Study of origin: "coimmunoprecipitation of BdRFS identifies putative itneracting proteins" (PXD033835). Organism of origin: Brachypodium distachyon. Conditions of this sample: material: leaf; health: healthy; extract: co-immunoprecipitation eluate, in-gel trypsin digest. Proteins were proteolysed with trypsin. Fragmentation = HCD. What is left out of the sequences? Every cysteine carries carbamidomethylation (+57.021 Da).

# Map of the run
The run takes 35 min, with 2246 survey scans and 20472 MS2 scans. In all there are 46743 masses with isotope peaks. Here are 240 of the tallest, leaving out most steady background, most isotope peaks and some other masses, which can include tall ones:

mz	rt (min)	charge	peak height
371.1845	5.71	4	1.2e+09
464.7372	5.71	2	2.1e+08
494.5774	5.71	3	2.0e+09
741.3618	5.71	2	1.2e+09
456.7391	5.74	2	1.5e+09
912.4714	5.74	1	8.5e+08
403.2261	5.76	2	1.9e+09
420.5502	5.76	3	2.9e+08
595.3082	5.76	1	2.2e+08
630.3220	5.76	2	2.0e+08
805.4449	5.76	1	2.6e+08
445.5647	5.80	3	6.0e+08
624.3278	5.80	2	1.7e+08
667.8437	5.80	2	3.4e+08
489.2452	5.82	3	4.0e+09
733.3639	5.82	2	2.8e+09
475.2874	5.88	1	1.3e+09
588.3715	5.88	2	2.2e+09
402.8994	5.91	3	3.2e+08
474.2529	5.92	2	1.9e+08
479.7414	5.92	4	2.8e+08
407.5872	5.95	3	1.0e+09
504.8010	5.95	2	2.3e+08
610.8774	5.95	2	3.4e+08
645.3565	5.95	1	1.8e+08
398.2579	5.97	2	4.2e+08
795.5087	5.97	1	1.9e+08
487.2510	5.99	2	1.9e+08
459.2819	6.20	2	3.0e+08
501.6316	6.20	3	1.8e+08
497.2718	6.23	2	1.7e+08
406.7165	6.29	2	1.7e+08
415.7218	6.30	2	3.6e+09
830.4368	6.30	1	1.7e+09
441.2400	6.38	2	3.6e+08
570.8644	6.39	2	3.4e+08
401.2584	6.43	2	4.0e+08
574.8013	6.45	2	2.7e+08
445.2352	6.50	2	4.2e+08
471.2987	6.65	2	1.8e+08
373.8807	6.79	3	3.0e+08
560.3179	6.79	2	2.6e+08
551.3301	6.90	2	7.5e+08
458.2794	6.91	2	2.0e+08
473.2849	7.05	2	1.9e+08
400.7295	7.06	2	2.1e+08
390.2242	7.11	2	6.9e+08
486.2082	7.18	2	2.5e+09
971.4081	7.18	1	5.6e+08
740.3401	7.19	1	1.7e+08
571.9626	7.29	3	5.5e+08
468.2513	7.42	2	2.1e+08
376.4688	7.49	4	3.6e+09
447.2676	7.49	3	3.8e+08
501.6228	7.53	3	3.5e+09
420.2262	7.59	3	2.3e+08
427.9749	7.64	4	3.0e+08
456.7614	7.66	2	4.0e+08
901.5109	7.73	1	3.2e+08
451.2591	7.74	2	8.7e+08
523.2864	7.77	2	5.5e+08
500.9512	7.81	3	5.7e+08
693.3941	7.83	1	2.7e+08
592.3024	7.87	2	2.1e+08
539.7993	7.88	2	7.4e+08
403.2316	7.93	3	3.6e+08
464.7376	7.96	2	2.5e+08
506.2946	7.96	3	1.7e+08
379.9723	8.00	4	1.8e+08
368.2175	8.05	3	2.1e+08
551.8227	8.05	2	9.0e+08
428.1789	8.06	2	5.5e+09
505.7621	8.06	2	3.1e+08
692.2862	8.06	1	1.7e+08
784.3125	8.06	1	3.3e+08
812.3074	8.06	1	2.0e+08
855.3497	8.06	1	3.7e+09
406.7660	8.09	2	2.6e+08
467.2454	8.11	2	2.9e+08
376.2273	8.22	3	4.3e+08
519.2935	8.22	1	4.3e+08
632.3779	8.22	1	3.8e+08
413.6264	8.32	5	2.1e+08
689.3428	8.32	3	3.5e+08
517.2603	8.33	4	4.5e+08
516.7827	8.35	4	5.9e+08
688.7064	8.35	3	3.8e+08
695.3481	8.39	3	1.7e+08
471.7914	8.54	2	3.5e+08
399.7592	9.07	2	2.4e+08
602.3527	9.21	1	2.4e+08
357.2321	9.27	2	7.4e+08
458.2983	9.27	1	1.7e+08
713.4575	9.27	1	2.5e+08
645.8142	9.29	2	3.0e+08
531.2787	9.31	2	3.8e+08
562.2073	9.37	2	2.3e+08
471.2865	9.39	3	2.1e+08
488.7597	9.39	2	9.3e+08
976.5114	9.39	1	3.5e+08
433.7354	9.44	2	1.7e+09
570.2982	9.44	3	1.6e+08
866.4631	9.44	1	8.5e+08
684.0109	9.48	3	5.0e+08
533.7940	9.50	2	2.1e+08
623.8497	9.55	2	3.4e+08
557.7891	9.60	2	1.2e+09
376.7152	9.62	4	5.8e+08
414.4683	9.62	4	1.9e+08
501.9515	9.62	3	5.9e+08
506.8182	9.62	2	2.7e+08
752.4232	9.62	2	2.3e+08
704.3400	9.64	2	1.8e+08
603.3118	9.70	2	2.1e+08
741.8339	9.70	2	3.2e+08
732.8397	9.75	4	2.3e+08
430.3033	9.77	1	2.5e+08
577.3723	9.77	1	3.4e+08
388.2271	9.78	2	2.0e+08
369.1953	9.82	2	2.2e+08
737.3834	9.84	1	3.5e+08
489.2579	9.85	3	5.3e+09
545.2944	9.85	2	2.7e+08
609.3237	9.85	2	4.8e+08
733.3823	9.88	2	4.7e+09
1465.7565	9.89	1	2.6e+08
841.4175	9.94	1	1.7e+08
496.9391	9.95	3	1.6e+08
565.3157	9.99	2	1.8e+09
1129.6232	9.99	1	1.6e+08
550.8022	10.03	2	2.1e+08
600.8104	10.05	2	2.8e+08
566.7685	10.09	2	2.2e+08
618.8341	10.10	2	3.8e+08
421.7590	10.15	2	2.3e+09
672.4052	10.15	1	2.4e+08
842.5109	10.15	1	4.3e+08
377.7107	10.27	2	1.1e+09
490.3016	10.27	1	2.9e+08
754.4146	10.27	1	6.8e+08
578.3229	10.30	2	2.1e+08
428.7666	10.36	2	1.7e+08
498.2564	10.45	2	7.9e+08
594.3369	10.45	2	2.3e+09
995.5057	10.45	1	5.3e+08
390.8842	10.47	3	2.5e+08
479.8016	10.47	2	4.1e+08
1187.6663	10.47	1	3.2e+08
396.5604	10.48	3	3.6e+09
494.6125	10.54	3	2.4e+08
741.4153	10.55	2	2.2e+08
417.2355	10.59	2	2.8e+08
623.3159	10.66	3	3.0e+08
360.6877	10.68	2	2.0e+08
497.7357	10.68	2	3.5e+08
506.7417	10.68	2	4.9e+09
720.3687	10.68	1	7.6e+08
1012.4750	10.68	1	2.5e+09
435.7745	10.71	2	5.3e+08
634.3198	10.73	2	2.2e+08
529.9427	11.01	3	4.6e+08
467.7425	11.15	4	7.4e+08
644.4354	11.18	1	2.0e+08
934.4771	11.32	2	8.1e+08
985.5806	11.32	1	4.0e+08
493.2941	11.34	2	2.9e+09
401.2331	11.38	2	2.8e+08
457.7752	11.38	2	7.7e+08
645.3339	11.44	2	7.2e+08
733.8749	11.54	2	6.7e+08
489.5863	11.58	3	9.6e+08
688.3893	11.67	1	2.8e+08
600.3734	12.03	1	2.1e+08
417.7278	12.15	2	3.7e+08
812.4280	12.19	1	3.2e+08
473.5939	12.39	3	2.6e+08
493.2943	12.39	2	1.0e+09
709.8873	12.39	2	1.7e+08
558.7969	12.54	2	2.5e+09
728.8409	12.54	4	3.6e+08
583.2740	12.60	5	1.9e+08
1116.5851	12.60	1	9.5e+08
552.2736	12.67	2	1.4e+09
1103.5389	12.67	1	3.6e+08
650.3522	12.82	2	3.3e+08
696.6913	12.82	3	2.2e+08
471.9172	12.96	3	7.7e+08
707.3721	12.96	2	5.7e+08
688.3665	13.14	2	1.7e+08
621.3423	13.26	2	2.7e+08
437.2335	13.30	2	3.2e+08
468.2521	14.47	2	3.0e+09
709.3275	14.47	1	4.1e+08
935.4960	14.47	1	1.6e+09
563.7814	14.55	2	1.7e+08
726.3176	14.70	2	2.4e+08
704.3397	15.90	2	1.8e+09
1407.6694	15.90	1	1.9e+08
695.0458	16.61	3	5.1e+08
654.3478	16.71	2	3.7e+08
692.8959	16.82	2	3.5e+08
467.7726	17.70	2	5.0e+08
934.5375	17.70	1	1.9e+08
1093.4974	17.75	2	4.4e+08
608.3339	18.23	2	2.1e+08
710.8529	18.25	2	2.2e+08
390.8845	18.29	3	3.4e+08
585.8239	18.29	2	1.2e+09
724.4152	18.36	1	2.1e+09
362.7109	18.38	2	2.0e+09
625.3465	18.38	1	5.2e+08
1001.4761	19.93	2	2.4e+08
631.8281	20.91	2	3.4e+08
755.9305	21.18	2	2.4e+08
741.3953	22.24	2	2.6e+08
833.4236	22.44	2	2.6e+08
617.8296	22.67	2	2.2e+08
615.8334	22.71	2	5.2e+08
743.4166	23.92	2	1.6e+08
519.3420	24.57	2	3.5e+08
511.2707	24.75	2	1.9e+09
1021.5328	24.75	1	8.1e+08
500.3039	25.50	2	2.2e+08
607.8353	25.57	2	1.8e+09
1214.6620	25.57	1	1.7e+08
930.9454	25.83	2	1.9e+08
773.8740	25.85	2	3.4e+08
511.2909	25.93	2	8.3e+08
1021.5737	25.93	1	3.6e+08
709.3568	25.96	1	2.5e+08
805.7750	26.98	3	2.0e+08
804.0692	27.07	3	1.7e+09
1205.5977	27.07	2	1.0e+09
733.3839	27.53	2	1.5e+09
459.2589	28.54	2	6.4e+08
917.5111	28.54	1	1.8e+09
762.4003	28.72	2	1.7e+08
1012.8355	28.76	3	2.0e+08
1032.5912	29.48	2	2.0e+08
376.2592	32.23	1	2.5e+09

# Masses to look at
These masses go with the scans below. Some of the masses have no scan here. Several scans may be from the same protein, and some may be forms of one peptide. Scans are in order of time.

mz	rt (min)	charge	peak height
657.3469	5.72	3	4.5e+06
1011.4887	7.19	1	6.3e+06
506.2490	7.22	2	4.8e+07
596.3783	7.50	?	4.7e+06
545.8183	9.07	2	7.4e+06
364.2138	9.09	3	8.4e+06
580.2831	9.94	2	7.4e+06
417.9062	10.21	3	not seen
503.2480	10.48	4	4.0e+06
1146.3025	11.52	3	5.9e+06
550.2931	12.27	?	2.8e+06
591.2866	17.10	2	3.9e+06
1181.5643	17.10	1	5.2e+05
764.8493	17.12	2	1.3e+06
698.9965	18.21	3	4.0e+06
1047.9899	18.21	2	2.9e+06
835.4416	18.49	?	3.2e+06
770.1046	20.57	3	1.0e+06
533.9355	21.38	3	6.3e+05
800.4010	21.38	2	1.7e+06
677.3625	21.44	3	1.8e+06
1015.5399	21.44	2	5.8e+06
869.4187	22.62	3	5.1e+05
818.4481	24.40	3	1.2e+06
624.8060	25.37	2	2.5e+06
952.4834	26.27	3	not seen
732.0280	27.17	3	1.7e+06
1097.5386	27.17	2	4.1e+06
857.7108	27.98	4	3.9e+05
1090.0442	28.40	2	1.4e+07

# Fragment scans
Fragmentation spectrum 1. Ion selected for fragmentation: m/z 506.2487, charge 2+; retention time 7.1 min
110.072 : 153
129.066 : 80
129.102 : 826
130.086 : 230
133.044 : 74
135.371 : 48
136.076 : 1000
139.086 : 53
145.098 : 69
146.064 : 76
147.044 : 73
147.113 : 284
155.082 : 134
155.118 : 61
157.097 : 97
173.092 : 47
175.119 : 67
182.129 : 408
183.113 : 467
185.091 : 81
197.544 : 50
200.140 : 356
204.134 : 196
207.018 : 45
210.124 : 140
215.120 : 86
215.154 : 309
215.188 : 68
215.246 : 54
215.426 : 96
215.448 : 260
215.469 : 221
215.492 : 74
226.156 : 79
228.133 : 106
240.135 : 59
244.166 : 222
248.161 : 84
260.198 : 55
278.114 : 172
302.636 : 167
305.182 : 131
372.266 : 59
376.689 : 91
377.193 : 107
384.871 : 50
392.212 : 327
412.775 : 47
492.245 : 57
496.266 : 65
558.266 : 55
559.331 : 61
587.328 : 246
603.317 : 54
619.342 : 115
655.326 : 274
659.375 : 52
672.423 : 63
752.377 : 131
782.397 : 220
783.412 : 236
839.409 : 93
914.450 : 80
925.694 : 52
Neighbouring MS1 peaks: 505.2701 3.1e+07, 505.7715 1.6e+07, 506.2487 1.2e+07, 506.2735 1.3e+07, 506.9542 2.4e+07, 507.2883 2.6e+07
Peak labels:
| m/z | ion |
|---|---|
| 136.08 | imm Y |
| 145.10 | a2 |
| 155.08 | b2-H2O |
| 173.09 | b2 |
| 175.12 | y1 |
| 376.69 | y6^2+ |
| 377.19 | y3-H2O |
| 558.27 | y4 |
| 655.33 | y5 |
| 752.38 | y6 |
| 839.41 | y7 |
Proposed peptides:
1. ATSPPYYGR, 0.98

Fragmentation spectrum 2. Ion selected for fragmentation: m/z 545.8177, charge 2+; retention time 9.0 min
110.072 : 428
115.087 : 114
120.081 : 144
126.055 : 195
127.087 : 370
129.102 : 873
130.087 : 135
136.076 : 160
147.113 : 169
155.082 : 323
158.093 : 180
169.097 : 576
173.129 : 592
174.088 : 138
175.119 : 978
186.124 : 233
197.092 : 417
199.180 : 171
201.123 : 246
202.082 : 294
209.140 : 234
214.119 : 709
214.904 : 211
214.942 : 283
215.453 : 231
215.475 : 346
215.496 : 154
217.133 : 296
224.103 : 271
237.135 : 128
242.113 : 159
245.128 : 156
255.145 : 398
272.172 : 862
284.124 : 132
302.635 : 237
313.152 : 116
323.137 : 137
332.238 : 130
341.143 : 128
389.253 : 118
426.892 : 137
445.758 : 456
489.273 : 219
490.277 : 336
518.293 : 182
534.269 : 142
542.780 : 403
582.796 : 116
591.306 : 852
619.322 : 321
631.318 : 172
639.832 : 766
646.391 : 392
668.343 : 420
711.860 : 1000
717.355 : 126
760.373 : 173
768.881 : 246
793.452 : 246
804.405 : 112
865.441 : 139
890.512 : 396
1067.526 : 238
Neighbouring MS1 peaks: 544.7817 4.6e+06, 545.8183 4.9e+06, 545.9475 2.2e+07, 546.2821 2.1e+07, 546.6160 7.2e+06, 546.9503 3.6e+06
Peak labels:
| m/z | ion |
|---|---|
| 120.08 | imm F |
| 158.09 | y1-NH3 |
| 173.13 | a2 |
| 175.12 | y1 |
| 201.12 | b2 |
| 389.25 | y3 |
| 445.76 | y7^2+ |
| 489.27 | y8^2+ |
| 518.29 | y4 |
| 646.39 | y5 |
| 793.45 | y6 |
| 890.51 | y7 |
Proposed peptides:
1. ISPFKETIR, 0.99

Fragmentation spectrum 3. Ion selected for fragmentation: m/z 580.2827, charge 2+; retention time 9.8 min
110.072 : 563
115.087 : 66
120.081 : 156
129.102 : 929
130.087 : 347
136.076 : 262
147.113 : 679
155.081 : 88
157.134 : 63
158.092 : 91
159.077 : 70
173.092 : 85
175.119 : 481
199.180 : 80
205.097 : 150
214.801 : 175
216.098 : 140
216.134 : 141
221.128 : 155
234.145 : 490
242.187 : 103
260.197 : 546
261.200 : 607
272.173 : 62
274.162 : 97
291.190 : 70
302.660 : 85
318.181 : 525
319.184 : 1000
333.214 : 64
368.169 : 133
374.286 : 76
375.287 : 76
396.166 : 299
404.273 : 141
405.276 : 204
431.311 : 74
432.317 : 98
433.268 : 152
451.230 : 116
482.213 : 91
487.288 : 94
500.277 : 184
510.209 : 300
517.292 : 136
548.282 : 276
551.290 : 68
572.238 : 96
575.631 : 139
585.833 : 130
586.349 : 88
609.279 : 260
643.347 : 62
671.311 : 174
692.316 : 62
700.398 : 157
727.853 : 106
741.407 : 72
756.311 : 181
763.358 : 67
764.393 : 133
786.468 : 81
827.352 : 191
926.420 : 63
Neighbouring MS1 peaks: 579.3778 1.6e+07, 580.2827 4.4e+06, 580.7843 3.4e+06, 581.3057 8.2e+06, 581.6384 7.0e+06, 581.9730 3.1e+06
Peak labels:
| m/z | ion |
|---|---|
| 110.07 | imm H |
| 120.08 | imm F |
| 129.10 | y1-H2O |
| 130.09 | y1-NH3 |
| 147.11 | y1 |
| 216.13 | y2-H2O |
| 234.15 | y2 |
| 333.21 | y3 |
| 368.17 | a3 |
| 396.17 | b3 |
| 451.23 | y8^2+ |
| 482.21 | a4 |
| 487.29 | y5-CH4SO |
| 510.21 | b4 |
| 548.28 | parent-CH4SO^2+ |
| 551.29 | y5 |
| 609.28 | b5 |
| 692.32 | b6-CH4SO |
| 700.40 | y7-CH4SO |
| 756.31 | b6 |
| 763.36 | b7-CH4SO |
| 764.39 | y7 |
| 827.35 | b7 |
| 926.42 | b8 |
Proposed peptides:
1. [-17.0265]-QFHNVM[+15.9949]AVSK, 0.99

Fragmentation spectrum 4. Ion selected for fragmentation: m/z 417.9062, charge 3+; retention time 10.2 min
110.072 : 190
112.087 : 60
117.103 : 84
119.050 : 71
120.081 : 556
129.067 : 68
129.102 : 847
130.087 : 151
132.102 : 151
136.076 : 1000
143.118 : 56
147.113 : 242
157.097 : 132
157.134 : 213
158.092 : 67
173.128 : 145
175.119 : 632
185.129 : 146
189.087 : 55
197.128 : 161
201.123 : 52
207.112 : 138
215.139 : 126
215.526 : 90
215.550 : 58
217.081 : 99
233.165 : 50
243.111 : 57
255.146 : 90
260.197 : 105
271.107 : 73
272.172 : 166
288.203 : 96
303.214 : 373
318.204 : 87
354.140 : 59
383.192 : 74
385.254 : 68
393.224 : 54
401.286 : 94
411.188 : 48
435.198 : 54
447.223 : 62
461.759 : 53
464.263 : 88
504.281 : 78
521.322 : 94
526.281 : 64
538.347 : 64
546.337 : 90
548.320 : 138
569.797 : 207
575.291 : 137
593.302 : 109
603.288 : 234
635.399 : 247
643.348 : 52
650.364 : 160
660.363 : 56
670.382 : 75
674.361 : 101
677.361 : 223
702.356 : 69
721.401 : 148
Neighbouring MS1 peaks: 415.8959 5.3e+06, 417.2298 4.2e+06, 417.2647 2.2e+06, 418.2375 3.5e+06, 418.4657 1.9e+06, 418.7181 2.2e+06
Peak labels:
| m/z | ion |
|---|---|
| 110.07 | imm H |
| 112.09 | imm R-NH3 |
| 120.08 | imm F |
| 158.09 | y1-NH3 |
| 175.12 | y1 |
| 288.20 | y2 |
| 318.20 | y5^2+ |
| 401.29 | y3 |
| 521.32 | y4-NH3 |
| 538.35 | y4 |
| 635.40 | y5 |
Proposed peptides:
1. VQQNFPHIIR, 0.99

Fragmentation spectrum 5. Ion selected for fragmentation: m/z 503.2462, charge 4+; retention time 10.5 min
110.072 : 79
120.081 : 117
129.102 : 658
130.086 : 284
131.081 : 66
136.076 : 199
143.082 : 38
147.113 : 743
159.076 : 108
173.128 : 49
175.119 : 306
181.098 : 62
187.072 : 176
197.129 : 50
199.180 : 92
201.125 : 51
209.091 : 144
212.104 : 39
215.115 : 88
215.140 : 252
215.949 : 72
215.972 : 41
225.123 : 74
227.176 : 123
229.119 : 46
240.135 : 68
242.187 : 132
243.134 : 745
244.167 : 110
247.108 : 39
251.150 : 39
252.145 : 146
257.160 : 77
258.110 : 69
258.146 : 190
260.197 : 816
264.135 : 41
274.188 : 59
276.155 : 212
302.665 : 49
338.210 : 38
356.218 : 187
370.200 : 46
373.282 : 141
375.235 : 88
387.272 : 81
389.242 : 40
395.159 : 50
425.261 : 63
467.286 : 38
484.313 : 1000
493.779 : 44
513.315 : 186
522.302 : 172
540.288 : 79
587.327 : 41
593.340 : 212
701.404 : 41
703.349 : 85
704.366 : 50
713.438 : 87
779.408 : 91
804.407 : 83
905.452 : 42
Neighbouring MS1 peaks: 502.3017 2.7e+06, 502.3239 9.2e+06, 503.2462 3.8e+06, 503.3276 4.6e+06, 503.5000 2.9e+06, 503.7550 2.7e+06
Peak labels:
| m/z | ion |
|---|---|
| 110.07 | imm H |
| 136.08 | imm Y |
| 175.12 | y1 |
| 425.26 | y3 |
| 540.29 | y4 |
| 703.35 | y5 |
| 804.41 | y6 |
| 905.45 | y7 |
Proposed peptides:
1. [-17.0265]-QHKGELEASAATTYDLHR, 0.80
2. anything else, 0.20

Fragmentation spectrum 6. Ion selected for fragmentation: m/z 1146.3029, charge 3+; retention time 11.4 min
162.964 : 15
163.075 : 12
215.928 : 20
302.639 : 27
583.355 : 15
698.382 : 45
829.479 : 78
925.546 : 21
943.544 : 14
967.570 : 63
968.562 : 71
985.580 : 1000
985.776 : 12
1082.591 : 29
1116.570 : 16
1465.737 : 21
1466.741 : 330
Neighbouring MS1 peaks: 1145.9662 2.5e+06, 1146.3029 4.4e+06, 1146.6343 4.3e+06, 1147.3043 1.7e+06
Peak labels: nothing assigned
Proposed peptides: unknown

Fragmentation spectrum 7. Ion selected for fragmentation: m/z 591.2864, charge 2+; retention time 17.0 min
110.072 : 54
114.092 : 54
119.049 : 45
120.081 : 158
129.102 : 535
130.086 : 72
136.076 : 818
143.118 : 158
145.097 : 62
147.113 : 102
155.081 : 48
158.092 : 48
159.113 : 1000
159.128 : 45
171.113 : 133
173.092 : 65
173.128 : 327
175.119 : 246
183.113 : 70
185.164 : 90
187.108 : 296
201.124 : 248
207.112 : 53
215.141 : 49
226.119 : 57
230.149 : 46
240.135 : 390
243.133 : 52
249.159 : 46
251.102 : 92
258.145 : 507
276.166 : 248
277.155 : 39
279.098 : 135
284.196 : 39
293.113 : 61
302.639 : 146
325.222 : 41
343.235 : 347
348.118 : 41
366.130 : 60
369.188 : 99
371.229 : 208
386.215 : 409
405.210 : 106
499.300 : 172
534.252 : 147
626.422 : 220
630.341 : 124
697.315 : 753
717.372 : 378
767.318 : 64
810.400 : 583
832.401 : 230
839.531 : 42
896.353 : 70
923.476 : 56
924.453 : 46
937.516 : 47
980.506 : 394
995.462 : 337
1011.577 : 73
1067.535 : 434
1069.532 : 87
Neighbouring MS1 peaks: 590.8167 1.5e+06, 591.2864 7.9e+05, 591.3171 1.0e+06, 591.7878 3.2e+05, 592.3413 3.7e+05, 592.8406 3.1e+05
Peak labels:
| m/z | ion |
|---|---|
| 136.08 | imm Y |
| 158.09 | y1-NH3 |
| 159.11 | a2 |
| 175.12 | y1 |
| 187.11 | b2 |
| 348.12 | int. YDS-H2O |
| 366.13 | int. YDS |
| 369.19 | y3-NH3 |
| 386.22 | y3 |
| 499.30 | y4 |
| 630.34 | y5 |
| 717.37 | y6 |
| 832.40 | y7 |
| 995.46 | y8 |
Proposed peptides:
1. SVYDSMLPNR, 0.99
Probable co-eluting peptide: ISGLIYEETR (2+), giving b2 201.12, b3 258.15, y2 276.17, b4 371.23, y3 405.21, y4 534.25, y5 697.32, y6 810.40, y8 980.51, y9 1067.54

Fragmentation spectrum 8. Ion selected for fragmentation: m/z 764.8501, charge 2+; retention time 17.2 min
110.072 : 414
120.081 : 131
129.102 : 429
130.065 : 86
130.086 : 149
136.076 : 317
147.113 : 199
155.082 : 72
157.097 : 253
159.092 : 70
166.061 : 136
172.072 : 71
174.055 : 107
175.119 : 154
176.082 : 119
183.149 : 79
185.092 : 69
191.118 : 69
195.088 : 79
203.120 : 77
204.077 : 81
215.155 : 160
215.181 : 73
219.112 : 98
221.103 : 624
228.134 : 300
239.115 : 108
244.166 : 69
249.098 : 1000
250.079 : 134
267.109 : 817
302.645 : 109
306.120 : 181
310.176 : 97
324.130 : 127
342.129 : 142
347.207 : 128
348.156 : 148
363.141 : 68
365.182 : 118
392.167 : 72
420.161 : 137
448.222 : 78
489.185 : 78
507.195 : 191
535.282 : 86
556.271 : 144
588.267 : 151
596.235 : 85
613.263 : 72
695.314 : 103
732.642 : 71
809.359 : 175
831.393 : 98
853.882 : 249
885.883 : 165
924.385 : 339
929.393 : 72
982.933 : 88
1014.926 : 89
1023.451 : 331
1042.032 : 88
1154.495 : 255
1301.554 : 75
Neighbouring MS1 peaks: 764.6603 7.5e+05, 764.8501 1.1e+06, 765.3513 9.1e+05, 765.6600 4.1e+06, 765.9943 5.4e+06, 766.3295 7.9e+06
Peak labels:
| m/z | ion |
|---|---|
| 120.08 | imm F |
| 129.10 | a2 |
| 157.10 | b2 |
| 175.12 | y1 |
| 228.13 | b3 |
| 347.21 | y3 |
| 535.28 | y5 |
| 695.31 | y6 |
| 809.36 | y7 |
| 924.39 | y8 |
| 1023.45 | y9 |
| 1154.50 | y10 |
| 1301.55 | y11 |
Proposed peptides:
1. GVAFMVDNCSTTAR, 0.99

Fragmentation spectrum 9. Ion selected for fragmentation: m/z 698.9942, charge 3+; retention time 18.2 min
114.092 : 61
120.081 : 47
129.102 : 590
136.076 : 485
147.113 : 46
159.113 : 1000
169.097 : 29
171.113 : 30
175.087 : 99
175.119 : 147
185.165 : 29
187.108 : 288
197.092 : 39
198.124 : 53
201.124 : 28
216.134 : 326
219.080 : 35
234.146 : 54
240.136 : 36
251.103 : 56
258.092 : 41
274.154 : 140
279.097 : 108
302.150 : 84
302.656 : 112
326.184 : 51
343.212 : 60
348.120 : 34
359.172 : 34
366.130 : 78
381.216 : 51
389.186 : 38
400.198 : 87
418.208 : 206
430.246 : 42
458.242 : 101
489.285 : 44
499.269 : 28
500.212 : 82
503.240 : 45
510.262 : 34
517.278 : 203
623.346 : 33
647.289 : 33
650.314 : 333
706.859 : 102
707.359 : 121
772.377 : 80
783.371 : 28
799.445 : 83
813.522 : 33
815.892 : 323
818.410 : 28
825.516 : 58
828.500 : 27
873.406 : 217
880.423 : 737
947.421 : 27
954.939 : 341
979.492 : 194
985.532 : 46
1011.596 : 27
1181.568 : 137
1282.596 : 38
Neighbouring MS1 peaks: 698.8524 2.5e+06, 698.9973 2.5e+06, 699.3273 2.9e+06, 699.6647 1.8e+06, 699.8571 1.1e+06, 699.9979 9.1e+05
Peak labels:
| m/z | ion |
|---|---|
| 136.08 | imm Y |
| 159.11 | a2 |
| 169.10 | b2-H2O |
| 175.12 | y1 |
| 187.11 | b2 |
| 201.12 | int. SL |
| 219.08 | int. SM |
| 251.10 | int. YD-CO |
| 258.09 | int. CP |
| 279.10 | int. YD |
| 326.18 | y3-NH3 |
| 343.21 | y3 |
| 348.12 | int. YDS-H2O |
| 366.13 | int. YDS |
| 400.20 | y7-H2O^2+ |
| 503.24 | y4 |
| 650.31 | y11^2+ |
| 706.86 | y12^2+ |
| 707.36 | y12^2+ isotope |
| 772.38 | y13^2+ |
| 815.89 | y14^2+ |
| 873.41 | y15^2+ |
| 954.94 | y16^2+ |
| 1282.60 | y11-NH3 |
Proposed peptides:
1. SVYDSMLPNRDNSLCPAR, 0.99

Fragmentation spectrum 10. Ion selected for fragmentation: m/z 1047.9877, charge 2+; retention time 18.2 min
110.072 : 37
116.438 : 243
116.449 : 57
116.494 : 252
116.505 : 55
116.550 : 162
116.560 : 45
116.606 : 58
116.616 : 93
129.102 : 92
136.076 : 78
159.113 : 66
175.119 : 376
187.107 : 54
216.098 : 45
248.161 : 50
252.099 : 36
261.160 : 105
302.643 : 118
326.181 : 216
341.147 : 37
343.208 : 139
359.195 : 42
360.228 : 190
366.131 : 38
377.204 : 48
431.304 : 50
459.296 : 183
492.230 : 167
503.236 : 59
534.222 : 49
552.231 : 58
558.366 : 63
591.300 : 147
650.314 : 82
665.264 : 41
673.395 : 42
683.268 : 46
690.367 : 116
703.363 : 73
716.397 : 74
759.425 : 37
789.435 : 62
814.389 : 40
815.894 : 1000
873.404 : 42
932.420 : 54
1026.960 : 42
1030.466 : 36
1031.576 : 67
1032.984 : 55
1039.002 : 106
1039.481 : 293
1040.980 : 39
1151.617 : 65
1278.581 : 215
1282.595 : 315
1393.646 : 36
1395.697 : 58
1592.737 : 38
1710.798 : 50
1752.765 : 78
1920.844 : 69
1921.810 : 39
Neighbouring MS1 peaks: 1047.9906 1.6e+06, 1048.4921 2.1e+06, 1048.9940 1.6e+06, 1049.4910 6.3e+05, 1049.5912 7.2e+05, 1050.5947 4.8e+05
Same neutral mass as scan 9, in a different charge state and at about the same time. Recurring here: scan 9's b2, y1, y3, y4, y11^2+, y14^2+ and y15^2+.
Peak labels:
| m/z | ion |
|---|---|
| 136.08 | imm Y |
| 159.11 | a2 |
| 175.12 | y1 |
| 187.11 | b2 |
| 326.18 | y3-NH3 |
| 343.21 | y3 |
| 366.13 | int. YDS |
| 503.24 | y4 |
| 534.22 | b5-H2O |
| 552.23 | b5 |
| 650.31 | y11^2+ |
| 665.26 | b6-H2O |
| 683.27 | b6 |
| 703.36 | y6 |
| 815.89 | y14^2+ |
| 873.40 | y15^2+ |
| 932.42 | y8 |
| 1039.48 | parent-NH3^2+ |
| 1278.58 | b11 |
| 1282.60 | y11-NH3 |
| 1395.70 | y12-NH3 |
| 1592.74 | b14 |
| 1752.77 | b15 |
| 1920.84 | b17 |
Proposed peptides:
1. SVYDSMLPNRDNSLCPAR, 0.99

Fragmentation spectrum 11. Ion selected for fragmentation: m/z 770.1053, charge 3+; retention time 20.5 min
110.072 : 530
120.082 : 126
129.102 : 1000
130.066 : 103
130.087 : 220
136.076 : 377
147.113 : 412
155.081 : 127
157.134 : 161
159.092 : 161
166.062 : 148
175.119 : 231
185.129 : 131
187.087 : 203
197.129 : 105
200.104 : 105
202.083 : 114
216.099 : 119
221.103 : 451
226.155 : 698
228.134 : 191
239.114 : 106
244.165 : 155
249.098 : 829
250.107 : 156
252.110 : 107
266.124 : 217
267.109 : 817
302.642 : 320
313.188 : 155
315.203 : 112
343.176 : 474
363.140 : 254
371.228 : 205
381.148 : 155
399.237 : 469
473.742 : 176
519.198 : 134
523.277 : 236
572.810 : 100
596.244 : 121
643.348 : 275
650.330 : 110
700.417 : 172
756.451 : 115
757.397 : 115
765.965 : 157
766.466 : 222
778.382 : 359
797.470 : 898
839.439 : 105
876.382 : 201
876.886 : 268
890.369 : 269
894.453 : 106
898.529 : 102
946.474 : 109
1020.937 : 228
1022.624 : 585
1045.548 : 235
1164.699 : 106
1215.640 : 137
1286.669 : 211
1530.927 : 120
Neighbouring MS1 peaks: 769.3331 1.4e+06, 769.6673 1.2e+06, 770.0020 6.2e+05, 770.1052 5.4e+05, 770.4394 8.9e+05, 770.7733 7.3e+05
Peak labels:
| m/z | ion |
|---|---|
| 110.07 | imm H |
| 120.08 | imm F |
| 157.13 | a2 |
| 175.12 | y1 |
| 185.13 | b2 |
| 313.19 | b3 |
| 399.24 | y7^2+ |
| 473.74 | b9^2+ |
| 523.28 | b10^2+ |
| 572.81 | b11^2+ |
| 650.33 | b6 |
| 700.42 | y6 |
| 765.97 | y15^2+ |
| 766.47 | y15^2+ isotope |
| 778.38 | b7 |
| 797.47 | y7 |
| 898.53 | y17^2+ |
| 946.47 | b9 |
| 1022.62 | y9 |
| 1045.55 | b10 |
| 1164.70 | y11 |
| 1215.64 | b12 |
| 1530.93 | y15 |
Proposed peptides:
1. ALQAEHQPAVVAAPKPPALPFR, 0.99

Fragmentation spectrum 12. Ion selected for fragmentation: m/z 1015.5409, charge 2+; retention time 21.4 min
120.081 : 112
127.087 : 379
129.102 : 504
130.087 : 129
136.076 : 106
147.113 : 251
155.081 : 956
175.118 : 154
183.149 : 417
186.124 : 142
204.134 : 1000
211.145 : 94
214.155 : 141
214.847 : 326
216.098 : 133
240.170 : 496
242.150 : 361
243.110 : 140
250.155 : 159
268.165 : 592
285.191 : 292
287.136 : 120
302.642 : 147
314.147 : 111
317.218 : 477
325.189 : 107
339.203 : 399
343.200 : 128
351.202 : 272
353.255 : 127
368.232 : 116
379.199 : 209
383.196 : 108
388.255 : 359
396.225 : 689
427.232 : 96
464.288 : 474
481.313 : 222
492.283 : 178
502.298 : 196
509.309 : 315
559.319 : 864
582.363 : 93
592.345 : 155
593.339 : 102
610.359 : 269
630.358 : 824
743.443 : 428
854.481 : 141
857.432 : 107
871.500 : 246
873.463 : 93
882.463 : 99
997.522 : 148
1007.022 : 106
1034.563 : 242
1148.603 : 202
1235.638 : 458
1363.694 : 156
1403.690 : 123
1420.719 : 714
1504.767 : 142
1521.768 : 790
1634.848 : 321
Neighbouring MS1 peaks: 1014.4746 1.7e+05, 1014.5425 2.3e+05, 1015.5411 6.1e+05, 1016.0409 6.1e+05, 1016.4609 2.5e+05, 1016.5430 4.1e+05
Peak labels:
| m/z | ion |
|---|---|
| 127.09 | a2 |
| 129.10 | y1-H2O |
| 130.09 | y1-NH3 |
| 136.08 | imm Y |
| 147.11 | y1 |
| 155.08 | b2 |
| 183.15 | int. PI-CO |
| 186.12 | y2-H2O |
| 204.13 | y2 |
| 211.15 | int. PI |
| 214.16 | int. IQ-CO |
| 216.10 | int. QS |
| 240.17 | a3 |
| 242.15 | int. IQ |
| 243.11 | int. AGN |
| 250.16 | b3-H2O |
| 268.17 | b3 |
| 287.14 | int. TGQ |
| 314.15 | int. AGNA |
| 317.22 | y3 |
| 325.19 | int. QLT-H2O |
| 339.20 | int. PIQ |
| 343.20 | int. QLT |
| 368.23 | a4 |
| 379.20 | b4-NH3 |
| 388.26 | y4 |
| 396.23 | b4 |
| 481.31 | a5 |
| 492.28 | b5-NH3 |
| 502.30 | y5 |
| 509.31 | b5 |
| 559.32 | y6 |
| 582.36 | a6 |
| 592.35 | b6-H2O |
| 610.36 | b6 |
| 630.36 | y7 |
| 743.44 | y8 |
| 854.48 | y9-NH3 |
| 871.50 | y9 |
| 882.46 | b9 |
| 1007.02 | parent-NH3^2+ |
| 1034.56 | y10 |
| 1148.60 | y11 |
| 1235.64 | y12 |
| 1363.69 | y13 |
| 1403.69 | y14-NH3 |
| 1420.72 | y14 |
| 1521.77 | y15 |
| 1634.85 | y16 |
Proposed peptides:
1. GPIQLTGQSNYQLAGNAIGK, 0.99

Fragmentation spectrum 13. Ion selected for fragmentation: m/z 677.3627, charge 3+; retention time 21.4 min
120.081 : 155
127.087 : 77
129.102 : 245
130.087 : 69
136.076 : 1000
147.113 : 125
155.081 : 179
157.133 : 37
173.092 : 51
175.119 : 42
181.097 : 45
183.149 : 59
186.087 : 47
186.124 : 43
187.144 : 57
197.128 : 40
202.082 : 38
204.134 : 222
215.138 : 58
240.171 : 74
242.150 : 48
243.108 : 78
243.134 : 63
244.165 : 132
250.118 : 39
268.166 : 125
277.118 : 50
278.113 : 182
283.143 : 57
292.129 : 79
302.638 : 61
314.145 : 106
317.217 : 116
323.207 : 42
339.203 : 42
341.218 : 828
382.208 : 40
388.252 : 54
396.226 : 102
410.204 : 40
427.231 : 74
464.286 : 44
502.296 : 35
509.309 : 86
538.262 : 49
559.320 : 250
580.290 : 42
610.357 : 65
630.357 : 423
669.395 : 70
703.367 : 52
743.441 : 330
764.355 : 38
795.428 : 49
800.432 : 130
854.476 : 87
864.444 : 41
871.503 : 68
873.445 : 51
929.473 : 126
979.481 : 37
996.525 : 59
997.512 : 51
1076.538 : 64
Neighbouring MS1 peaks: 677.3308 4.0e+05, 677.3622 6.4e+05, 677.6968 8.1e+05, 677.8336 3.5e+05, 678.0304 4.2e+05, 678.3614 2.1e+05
The same neutral mass as scan 12, in a different charge state and at about the same time. Shared peaks include that scan's y2, y3, y4, y5, y6, y7, y8 and y9.
Peak labels:
| m/z | ion |
|---|---|
| 127.09 | a2 |
| 129.10 | y1-H2O |
| 130.09 | y1-NH3 |
| 136.08 | imm Y |
| 147.11 | y1 |
| 155.08 | b2 |
| 186.09 | int. GQ |
| 186.12 | y2-H2O |
| 187.14 | int. LT-CO |
| 197.13 | int. LT-H2O |
| 202.08 | int. SN |
| 204.13 | y2 |
| 215.14 | int. LT |
| 240.17 | a3 |
| 242.15 | int. IQ |
| 243.11 | int. AGN |
| 268.17 | b3 |
| 292.13 | int. YQ |
| 314.15 | int. AGNA |
| 317.22 | y3 |
| 339.20 | int. PIQ |
| 388.25 | y4 |
| 396.23 | b4 |
| 502.30 | y5 |
| 509.31 | b5 |
| 559.32 | y6 |
| 610.36 | b6 |
| 630.36 | y7 |
| 743.44 | y8 |
| 795.43 | b8 |
| 854.48 | y9-NH3 |
| 871.50 | y9 |
| 873.45 | y17-NH3^2+ |
| 979.48 | b10-NH3 |
Proposed peptides:
1. GPIQLTGQSNYQLAGNAIGK, 0.99
Probable co-eluting peptide: GGYFEMTNIPPK (2+), giving y2 244.17, b3 278.11, y3 341.22, y6 669.40, y7 800.43, y8 929.47, y9 1076.54

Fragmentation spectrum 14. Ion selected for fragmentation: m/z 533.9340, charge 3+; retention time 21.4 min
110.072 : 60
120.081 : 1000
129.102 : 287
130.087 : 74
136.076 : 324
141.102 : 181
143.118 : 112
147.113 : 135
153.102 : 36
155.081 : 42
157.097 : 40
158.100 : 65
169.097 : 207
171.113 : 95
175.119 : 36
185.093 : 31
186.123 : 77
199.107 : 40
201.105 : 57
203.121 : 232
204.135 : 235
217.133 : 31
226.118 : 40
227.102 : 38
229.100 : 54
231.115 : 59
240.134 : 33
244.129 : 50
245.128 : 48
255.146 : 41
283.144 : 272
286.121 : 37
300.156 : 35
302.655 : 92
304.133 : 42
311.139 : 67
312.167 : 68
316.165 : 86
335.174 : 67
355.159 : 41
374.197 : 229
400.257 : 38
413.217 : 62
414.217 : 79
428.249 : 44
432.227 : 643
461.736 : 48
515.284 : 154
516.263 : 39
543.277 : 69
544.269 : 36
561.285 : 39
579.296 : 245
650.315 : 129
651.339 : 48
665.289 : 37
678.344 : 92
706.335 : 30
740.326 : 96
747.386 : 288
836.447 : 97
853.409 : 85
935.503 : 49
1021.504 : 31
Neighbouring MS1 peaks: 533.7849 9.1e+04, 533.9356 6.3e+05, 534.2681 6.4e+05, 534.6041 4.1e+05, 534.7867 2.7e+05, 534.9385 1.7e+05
Peak labels:
| m/z | ion |
|---|---|
| 120.08 | imm F |
| 129.10 | y1-H2O |
| 130.09 | y1-NH3 |
| 136.08 | imm Y |
| 141.10 | int. PA-CO |
| 143.12 | int. GL-CO |
| 147.11 | y1 |
| 169.10 | int. PA |
| 171.11 | int. GL |
| 186.12 | y2-H2O |
| 201.11 | int. PM-CO |
| 204.14 | y2 |
| 217.13 | int. FP-CO |
| 229.10 | int. PM |
| 244.13 | int. DK |
| 245.13 | int. FP |
| 283.14 | a2 |
| 286.12 | int. PMG |
| 300.16 | int. EGL |
| 311.14 | b2 |
| 316.17 | int. PAF |
| 335.17 | y3 |
| 374.20 | y7^2+ |
| 413.22 | int. PAFP |
| 414.22 | y4-H2O |
| 428.25 | int. KEGL |
| 432.23 | y4 |
| 579.30 | y5 |
| 665.29 | b5-H2O |
| 740.33 | b6 |
| 747.39 | y7 |
| 853.41 | b7 |
| 1021.50 | b9 |
Proposed peptides:
1. FYDKEGLPAFPMGK, 0.99

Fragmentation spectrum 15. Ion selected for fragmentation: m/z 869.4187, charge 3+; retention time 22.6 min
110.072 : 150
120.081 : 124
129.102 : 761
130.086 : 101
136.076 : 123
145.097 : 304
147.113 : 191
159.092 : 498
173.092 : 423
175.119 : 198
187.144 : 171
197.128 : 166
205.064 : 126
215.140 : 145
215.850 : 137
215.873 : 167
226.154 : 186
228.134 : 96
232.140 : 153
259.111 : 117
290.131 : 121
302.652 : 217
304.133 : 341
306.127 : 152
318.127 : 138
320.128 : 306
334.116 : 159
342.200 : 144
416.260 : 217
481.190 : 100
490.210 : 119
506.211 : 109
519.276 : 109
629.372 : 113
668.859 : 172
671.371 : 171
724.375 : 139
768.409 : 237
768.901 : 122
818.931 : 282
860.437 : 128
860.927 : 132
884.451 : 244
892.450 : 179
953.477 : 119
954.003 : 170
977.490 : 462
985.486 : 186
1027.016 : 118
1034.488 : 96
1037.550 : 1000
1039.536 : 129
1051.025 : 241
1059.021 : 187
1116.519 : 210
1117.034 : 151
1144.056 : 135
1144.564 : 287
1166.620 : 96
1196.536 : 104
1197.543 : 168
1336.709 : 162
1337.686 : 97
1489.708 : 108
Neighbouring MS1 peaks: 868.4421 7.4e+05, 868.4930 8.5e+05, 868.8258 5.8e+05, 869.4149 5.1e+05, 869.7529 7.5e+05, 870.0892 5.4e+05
Peak labels:
| m/z | ion |
|---|---|
| 110.07 | imm H |
| 120.08 | imm F |
| 145.10 | a2 |
| 159.09 | imm W |
| 173.09 | b2 |
| 175.12 | y1 |
| 226.15 | int. KP |
| 232.14 | y2 |
| 290.13 | int. WM-CO |
| 304.13 | int. MTA |
| 318.13 | int. WM |
| 320.13 | b3 |
| 416.26 | y4 |
| 481.19 | int. M[+15.9949]WF |
| 490.21 | int. WMTA |
| 506.21 | b4 |
| 519.28 | y10^2+ |
| 629.37 | y6 |
| 668.86 | y13^2+ |
| 724.38 | y14-NH3^2+ |
| 768.41 | y15^2+ |
| 818.93 | y16^2+ |
| 884.45 | y17^2+ |
| 977.49 | y18^2+ |
| 1037.55 | y10 |
| 1051.03 | y19^2+ |
| 1144.06 | y20^2+ |
| 1144.56 | y20^2+ isotope |
| 1336.71 | y13 |
Proposed peptides:
1. TAM[+15.9949]WFWMTAQGNKPSSHNVALGR, 0.90
2. TAMWFWM[+15.9949]TAQGNKPSSHNVALGR, 0.10
Positional isomers that this scan does not fully resolve.

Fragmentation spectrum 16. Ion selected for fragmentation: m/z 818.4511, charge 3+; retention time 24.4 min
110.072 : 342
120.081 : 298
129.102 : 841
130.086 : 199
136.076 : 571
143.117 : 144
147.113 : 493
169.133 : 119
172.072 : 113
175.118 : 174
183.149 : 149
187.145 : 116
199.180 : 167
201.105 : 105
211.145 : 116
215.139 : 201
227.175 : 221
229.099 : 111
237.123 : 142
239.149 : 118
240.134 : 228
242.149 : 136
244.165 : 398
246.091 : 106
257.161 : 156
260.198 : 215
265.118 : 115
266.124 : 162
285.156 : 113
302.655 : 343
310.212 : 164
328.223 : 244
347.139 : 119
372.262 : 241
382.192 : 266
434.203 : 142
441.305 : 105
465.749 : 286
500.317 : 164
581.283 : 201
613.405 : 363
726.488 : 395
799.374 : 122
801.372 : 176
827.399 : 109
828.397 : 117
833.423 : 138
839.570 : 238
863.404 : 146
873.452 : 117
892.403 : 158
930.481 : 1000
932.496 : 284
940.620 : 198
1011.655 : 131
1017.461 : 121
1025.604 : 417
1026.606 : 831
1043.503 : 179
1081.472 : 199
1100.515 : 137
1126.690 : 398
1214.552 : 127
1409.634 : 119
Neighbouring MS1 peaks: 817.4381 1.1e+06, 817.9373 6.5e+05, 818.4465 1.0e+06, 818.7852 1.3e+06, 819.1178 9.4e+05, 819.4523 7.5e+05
Peak labels:
| m/z | ion |
|---|---|
| 110.07 | imm H |
| 129.10 | y1-H2O |
| 130.09 | y1-NH3 |
| 136.08 | imm Y |
| 147.11 | y1 |
| 242.15 | y4-NH3^2+ |
| 244.17 | y2 |
| 285.16 | int. LGN |
| 310.21 | int. TLI-H2O |
| 328.22 | int. TLI |
| 372.26 | y3 |
| 382.19 | b3 |
| 441.31 | int. TLIL |
| 500.32 | y4 |
| 581.28 | b5 |
| 613.41 | y5 |
| 726.49 | y6 |
| 799.37 | b15-NH3^2+ |
| 801.37 | b7 |
| 839.57 | y7 |
| 940.62 | y8 |
| 1011.66 | y9 |
| 1043.50 | b9 |
| 1100.52 | b10 |
| 1126.69 | y10 |
| 1214.55 | b11 |
Proposed peptides:
1. LMHQAGYELGNLDATLILQKPK, 0.99

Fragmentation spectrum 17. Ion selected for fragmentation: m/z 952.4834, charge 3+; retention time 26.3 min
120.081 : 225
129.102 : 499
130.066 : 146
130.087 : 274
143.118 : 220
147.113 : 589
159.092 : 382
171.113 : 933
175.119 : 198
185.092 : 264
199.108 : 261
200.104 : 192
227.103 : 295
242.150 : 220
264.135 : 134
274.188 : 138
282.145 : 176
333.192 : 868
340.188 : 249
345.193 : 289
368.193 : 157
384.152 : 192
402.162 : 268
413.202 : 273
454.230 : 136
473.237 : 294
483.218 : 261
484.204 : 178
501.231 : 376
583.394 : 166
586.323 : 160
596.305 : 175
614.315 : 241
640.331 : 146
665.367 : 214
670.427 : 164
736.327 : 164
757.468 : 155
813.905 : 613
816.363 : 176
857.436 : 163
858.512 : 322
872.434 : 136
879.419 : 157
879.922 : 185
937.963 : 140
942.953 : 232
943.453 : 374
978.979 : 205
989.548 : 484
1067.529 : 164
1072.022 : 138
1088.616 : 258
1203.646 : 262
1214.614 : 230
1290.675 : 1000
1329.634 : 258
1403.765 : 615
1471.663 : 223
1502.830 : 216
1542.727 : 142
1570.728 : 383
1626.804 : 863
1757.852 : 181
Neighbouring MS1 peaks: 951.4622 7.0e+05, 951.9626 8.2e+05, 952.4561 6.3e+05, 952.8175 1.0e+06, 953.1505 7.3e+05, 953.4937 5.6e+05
Peak labels:
| m/z | ion |
|---|---|
| 120.08 | imm F |
| 129.10 | y1-H2O |
| 130.07 | y2-NH3^2+ |
| 130.09 | y1-NH3 |
| 143.12 | a2 |
| 147.11 | y1 |
| 171.11 | b2 |
| 200.10 | int. GAA |
| 242.15 | b3 |
| 413.20 | int. PSLD |
| 665.37 | y5 |
| 813.91 | y14^2+ |
| 879.42 | y15^2+ |
| 879.92 | y15^2+ isotope |
| 978.98 | y18^2+ |
| 1067.53 | y9 |
| 1072.02 | y20^2+ |
| 1214.61 | y10 |
| 1329.63 | y11 |
| 1626.80 | y14 |
| 1757.85 | y15 |
Proposed peptides:
1. VAAPTTTASVGAAMPSLDFDTSVFNKEK, 0.90

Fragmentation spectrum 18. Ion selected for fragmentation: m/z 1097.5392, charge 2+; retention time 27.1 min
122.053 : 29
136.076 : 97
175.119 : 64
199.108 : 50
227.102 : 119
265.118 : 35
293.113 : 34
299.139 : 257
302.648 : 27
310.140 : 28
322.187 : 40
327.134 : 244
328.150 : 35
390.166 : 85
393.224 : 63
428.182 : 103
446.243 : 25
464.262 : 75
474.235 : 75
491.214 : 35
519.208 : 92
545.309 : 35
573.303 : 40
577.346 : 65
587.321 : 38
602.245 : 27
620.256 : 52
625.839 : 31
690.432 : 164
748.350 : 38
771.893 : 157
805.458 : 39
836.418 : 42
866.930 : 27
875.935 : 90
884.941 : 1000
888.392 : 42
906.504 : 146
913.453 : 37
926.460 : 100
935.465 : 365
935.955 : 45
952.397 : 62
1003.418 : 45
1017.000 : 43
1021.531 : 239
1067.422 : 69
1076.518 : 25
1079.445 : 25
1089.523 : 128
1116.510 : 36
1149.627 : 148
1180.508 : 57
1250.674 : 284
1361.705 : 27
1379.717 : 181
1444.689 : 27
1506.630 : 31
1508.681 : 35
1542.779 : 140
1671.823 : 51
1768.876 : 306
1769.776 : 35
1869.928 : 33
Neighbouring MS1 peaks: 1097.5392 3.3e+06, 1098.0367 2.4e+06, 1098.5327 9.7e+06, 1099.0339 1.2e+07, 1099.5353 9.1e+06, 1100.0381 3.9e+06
Peak labels:
| m/z | ion |
|---|---|
| 136.08 | imm Y |
| 175.12 | y1 |
| 446.24 | a5 |
| 474.24 | b5 |
| 545.31 | a6 |
| 573.30 | b6 |
| 952.40 | y9 |
| 1067.42 | y10 |
| 1116.51 | y11-CH4SO |
| 1180.51 | y11 |
| 1444.69 | y14-CH4SO |
| 1508.68 | y14 |
Proposed peptides:
1. VPGYGVITNIIN[+0.9840]GGLECGM[+15.9949]GR, 0.85
2. anything else, 0.15

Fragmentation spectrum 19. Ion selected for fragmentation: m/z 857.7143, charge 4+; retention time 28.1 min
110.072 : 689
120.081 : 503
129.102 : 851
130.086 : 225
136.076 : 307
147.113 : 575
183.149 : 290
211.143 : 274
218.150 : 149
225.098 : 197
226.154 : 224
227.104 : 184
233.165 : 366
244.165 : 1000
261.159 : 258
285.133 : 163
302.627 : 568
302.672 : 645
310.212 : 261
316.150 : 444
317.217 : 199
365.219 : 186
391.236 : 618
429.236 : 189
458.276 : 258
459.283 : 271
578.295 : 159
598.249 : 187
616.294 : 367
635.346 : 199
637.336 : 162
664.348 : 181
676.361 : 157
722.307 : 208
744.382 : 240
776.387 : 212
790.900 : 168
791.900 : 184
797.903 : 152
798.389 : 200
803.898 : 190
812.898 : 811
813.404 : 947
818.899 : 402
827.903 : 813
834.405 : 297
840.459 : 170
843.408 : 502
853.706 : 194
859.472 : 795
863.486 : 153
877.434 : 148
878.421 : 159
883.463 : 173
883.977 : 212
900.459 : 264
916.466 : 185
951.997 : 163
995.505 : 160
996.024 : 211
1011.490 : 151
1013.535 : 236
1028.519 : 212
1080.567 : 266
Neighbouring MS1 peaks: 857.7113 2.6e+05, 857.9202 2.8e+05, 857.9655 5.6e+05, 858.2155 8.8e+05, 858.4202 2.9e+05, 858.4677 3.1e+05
Peak labels:
| m/z | ion |
|---|---|
| 110.07 | imm H |
| 120.08 | imm F |
| 129.10 | y1-H2O |
| 130.09 | y1-NH3 |
| 147.11 | y1 |
| 226.15 | y2-H2O |
| 233.17 | a2 |
| 244.17 | y2 |
| 261.16 | b2 |
| 391.24 | y3 |
| 578.30 | b10^2+ |
| 616.29 | b5 |
| 676.36 | y6 |
| 744.38 | b6 |
| 883.46 | y16^2+ |
| 900.46 | y8 |
| 952.00 | y17^2+ |
| 995.51 | y18^2+ |
| 1011.49 | y9-NH3 |
| 1028.52 | y9 |
| 1080.57 | y20^2+ |
Proposed peptides:
1. IFSHMKPNSILGLSHGFLLGHLQSHGLDFPK, 0.90

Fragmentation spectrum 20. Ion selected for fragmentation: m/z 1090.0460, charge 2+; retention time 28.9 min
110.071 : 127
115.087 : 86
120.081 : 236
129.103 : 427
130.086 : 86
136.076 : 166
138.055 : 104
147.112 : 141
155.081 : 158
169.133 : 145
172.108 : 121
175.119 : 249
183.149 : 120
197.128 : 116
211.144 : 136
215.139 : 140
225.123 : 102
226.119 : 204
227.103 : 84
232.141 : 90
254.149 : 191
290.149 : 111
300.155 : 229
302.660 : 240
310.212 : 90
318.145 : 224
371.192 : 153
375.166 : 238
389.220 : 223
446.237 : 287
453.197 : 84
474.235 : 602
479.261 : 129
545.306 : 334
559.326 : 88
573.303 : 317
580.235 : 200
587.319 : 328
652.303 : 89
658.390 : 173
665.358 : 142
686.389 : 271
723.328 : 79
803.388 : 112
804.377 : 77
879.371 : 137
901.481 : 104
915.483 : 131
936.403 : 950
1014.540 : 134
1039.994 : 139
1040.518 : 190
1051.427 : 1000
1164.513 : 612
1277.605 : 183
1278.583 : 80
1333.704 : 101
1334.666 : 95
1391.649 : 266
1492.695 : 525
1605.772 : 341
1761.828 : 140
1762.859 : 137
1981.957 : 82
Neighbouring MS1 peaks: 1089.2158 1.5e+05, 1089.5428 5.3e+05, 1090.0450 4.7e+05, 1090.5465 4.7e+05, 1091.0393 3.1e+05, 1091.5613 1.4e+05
Peak labels:
| m/z | ion |
|---|---|
| 136.08 | imm Y |
| 155.08 | int. PG |
| 169.13 | a2 |
| 175.12 | y1 |
| 197.13 | b2 |
| 215.14 | int. IT |
| 232.14 | y2 |
| 254.15 | b3 |
| 300.16 | int. GLE |
| 318.15 | int. PGY |
| 375.17 | int. PGYG |
| 446.24 | a5 |
| 474.24 | b5 |
| 545.31 | a6 |
| 573.30 | b6 |
| 580.24 | y5 |
| 587.32 | int. PGYGVI |
| 658.39 | a7 |
| 686.39 | b7 |
| 803.39 | y15^2+ |
| 879.37 | y8 |
| 901.48 | b9 |
| 936.40 | y9 |
| 1039.99 | y20^2+ |
| 1051.43 | y10 |
| 1164.51 | y11 |
| 1277.61 | y12 |
| 1391.65 | y13 |
| 1492.70 | y14 |
| 1605.77 | y15 |
| 1981.96 | y19 |
Proposed peptides:
1. VPGYGVITNIIN[+0.9840]GGLECGMGR with an M+1 precursor, 0.90

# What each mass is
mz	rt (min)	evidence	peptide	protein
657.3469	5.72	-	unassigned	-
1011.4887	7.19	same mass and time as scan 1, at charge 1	ATSPPYYGR	chitinase (I1I5T0)
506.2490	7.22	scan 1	ATSPPYYGR	chitinase (I1I5T0)
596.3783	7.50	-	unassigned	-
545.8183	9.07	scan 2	ISPFKETIR	2-C-methyl-D-erythritol 2,4-cyclodiphosphate synthase (I1ICM2)
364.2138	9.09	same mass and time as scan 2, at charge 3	ISPFKETIR	2-C-methyl-D-erythritol 2,4-cyclodiphosphate synthase (I1ICM2)
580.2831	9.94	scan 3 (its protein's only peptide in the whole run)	[-17.0265]-QFHNVM[+15.9949]AVSK	Phytocyanin domain-containing protein (A0A0Q3RRH2) (rests on one peptide)
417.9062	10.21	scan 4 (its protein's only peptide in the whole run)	VQQNFPHIIR	ornithine aminotransferase (A0A0Q3RM53) (rests on one peptide)
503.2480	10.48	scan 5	[-17.0265]-QHKGELEASAATTYDLHR (uncertain)	60S acidic ribosomal protein P3 (I1GWP5), if the peptide is right
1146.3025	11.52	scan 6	unassigned	-
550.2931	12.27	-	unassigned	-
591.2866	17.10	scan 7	SVYDSMLPNR	chitinase (I1I5T0)
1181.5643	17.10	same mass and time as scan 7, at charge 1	SVYDSMLPNR	chitinase (I1I5T0)
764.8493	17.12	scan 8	GVAFMVDNCSTTAR	Ketol-acid reductoisomerase (I1HG69)
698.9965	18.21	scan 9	SVYDSMLPNRDNSLCPAR	chitinase (I1I5T0)
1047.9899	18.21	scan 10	SVYDSMLPNRDNSLCPAR	chitinase (I1I5T0)
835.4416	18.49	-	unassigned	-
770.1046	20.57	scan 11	ALQAEHQPAVVAAPKPPALPFR	2-C-methyl-D-erythritol 2,4-cyclodiphosphate synthase (I1ICM2)
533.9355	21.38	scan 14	FYDKEGLPAFPMGK	Ketol-acid reductoisomerase (I1HG69)
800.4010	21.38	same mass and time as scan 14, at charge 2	FYDKEGLPAFPMGK	Ketol-acid reductoisomerase (I1HG69)
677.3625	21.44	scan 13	GPIQLTGQSNYQLAGNAIGK	chitinase (I1I5T0)
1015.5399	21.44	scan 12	GPIQLTGQSNYQLAGNAIGK	chitinase (I1I5T0)
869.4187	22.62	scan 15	TAM[+15.9949]WFWMTAQGNKPSSHNVALGR (site uncertain)	chitinase (I1I5T0)
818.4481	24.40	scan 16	LMHQAGYELGNLDATLILQKPK	2-C-methyl-D-erythritol 2,4-cyclodiphosphate synthase (I1ICM2)
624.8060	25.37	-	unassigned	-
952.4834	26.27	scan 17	VAAPTTTASVGAAMPSLDFDTSVFNKEK	Ketol-acid reductoisomerase (I1HG69)
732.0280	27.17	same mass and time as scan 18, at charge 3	VPGYGVITNIIN[+0.9840]GGLECGM[+15.9949]GR	chitinase (I1I5T0)
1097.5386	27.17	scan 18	VPGYGVITNIIN[+0.9840]GGLECGM[+15.9949]GR	chitinase (I1I5T0)
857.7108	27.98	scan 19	IFSHMKPNSILGLSHGFLLGHLQSHGLDFPK	Ketol-acid reductoisomerase (I1HG69)
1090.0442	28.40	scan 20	VPGYGVITNIIN[+0.9840]GGLECGMGR with an M+1 precursor	chitinase (I1I5T0)

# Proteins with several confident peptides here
- Scans 1, 7, 9, 10, 12, 13, 15, 18 and 20: 6 peptides of chitinase (LOC100829018, I1I5T0). These scans cover residues 31-48, 114-142, 161-183 and 196-216 of its 252 residues.
- Scans 2, 11 and 16: 3 peptides of 2-C-methyl-D-erythritol 2,4-cyclodiphosphate synthase (LOC100821610, I1ICM2). These scans cover residues 48-69 and 150-180 of its 224 residues.
- Scans 8, 14, 17 and 19: 4 peptides of Ketol-acid reductoisomerase (LOC100833488, I1HG69). These scans cover residues 55-82, 197-227, 407-420 and 494-507 of its 581 residues.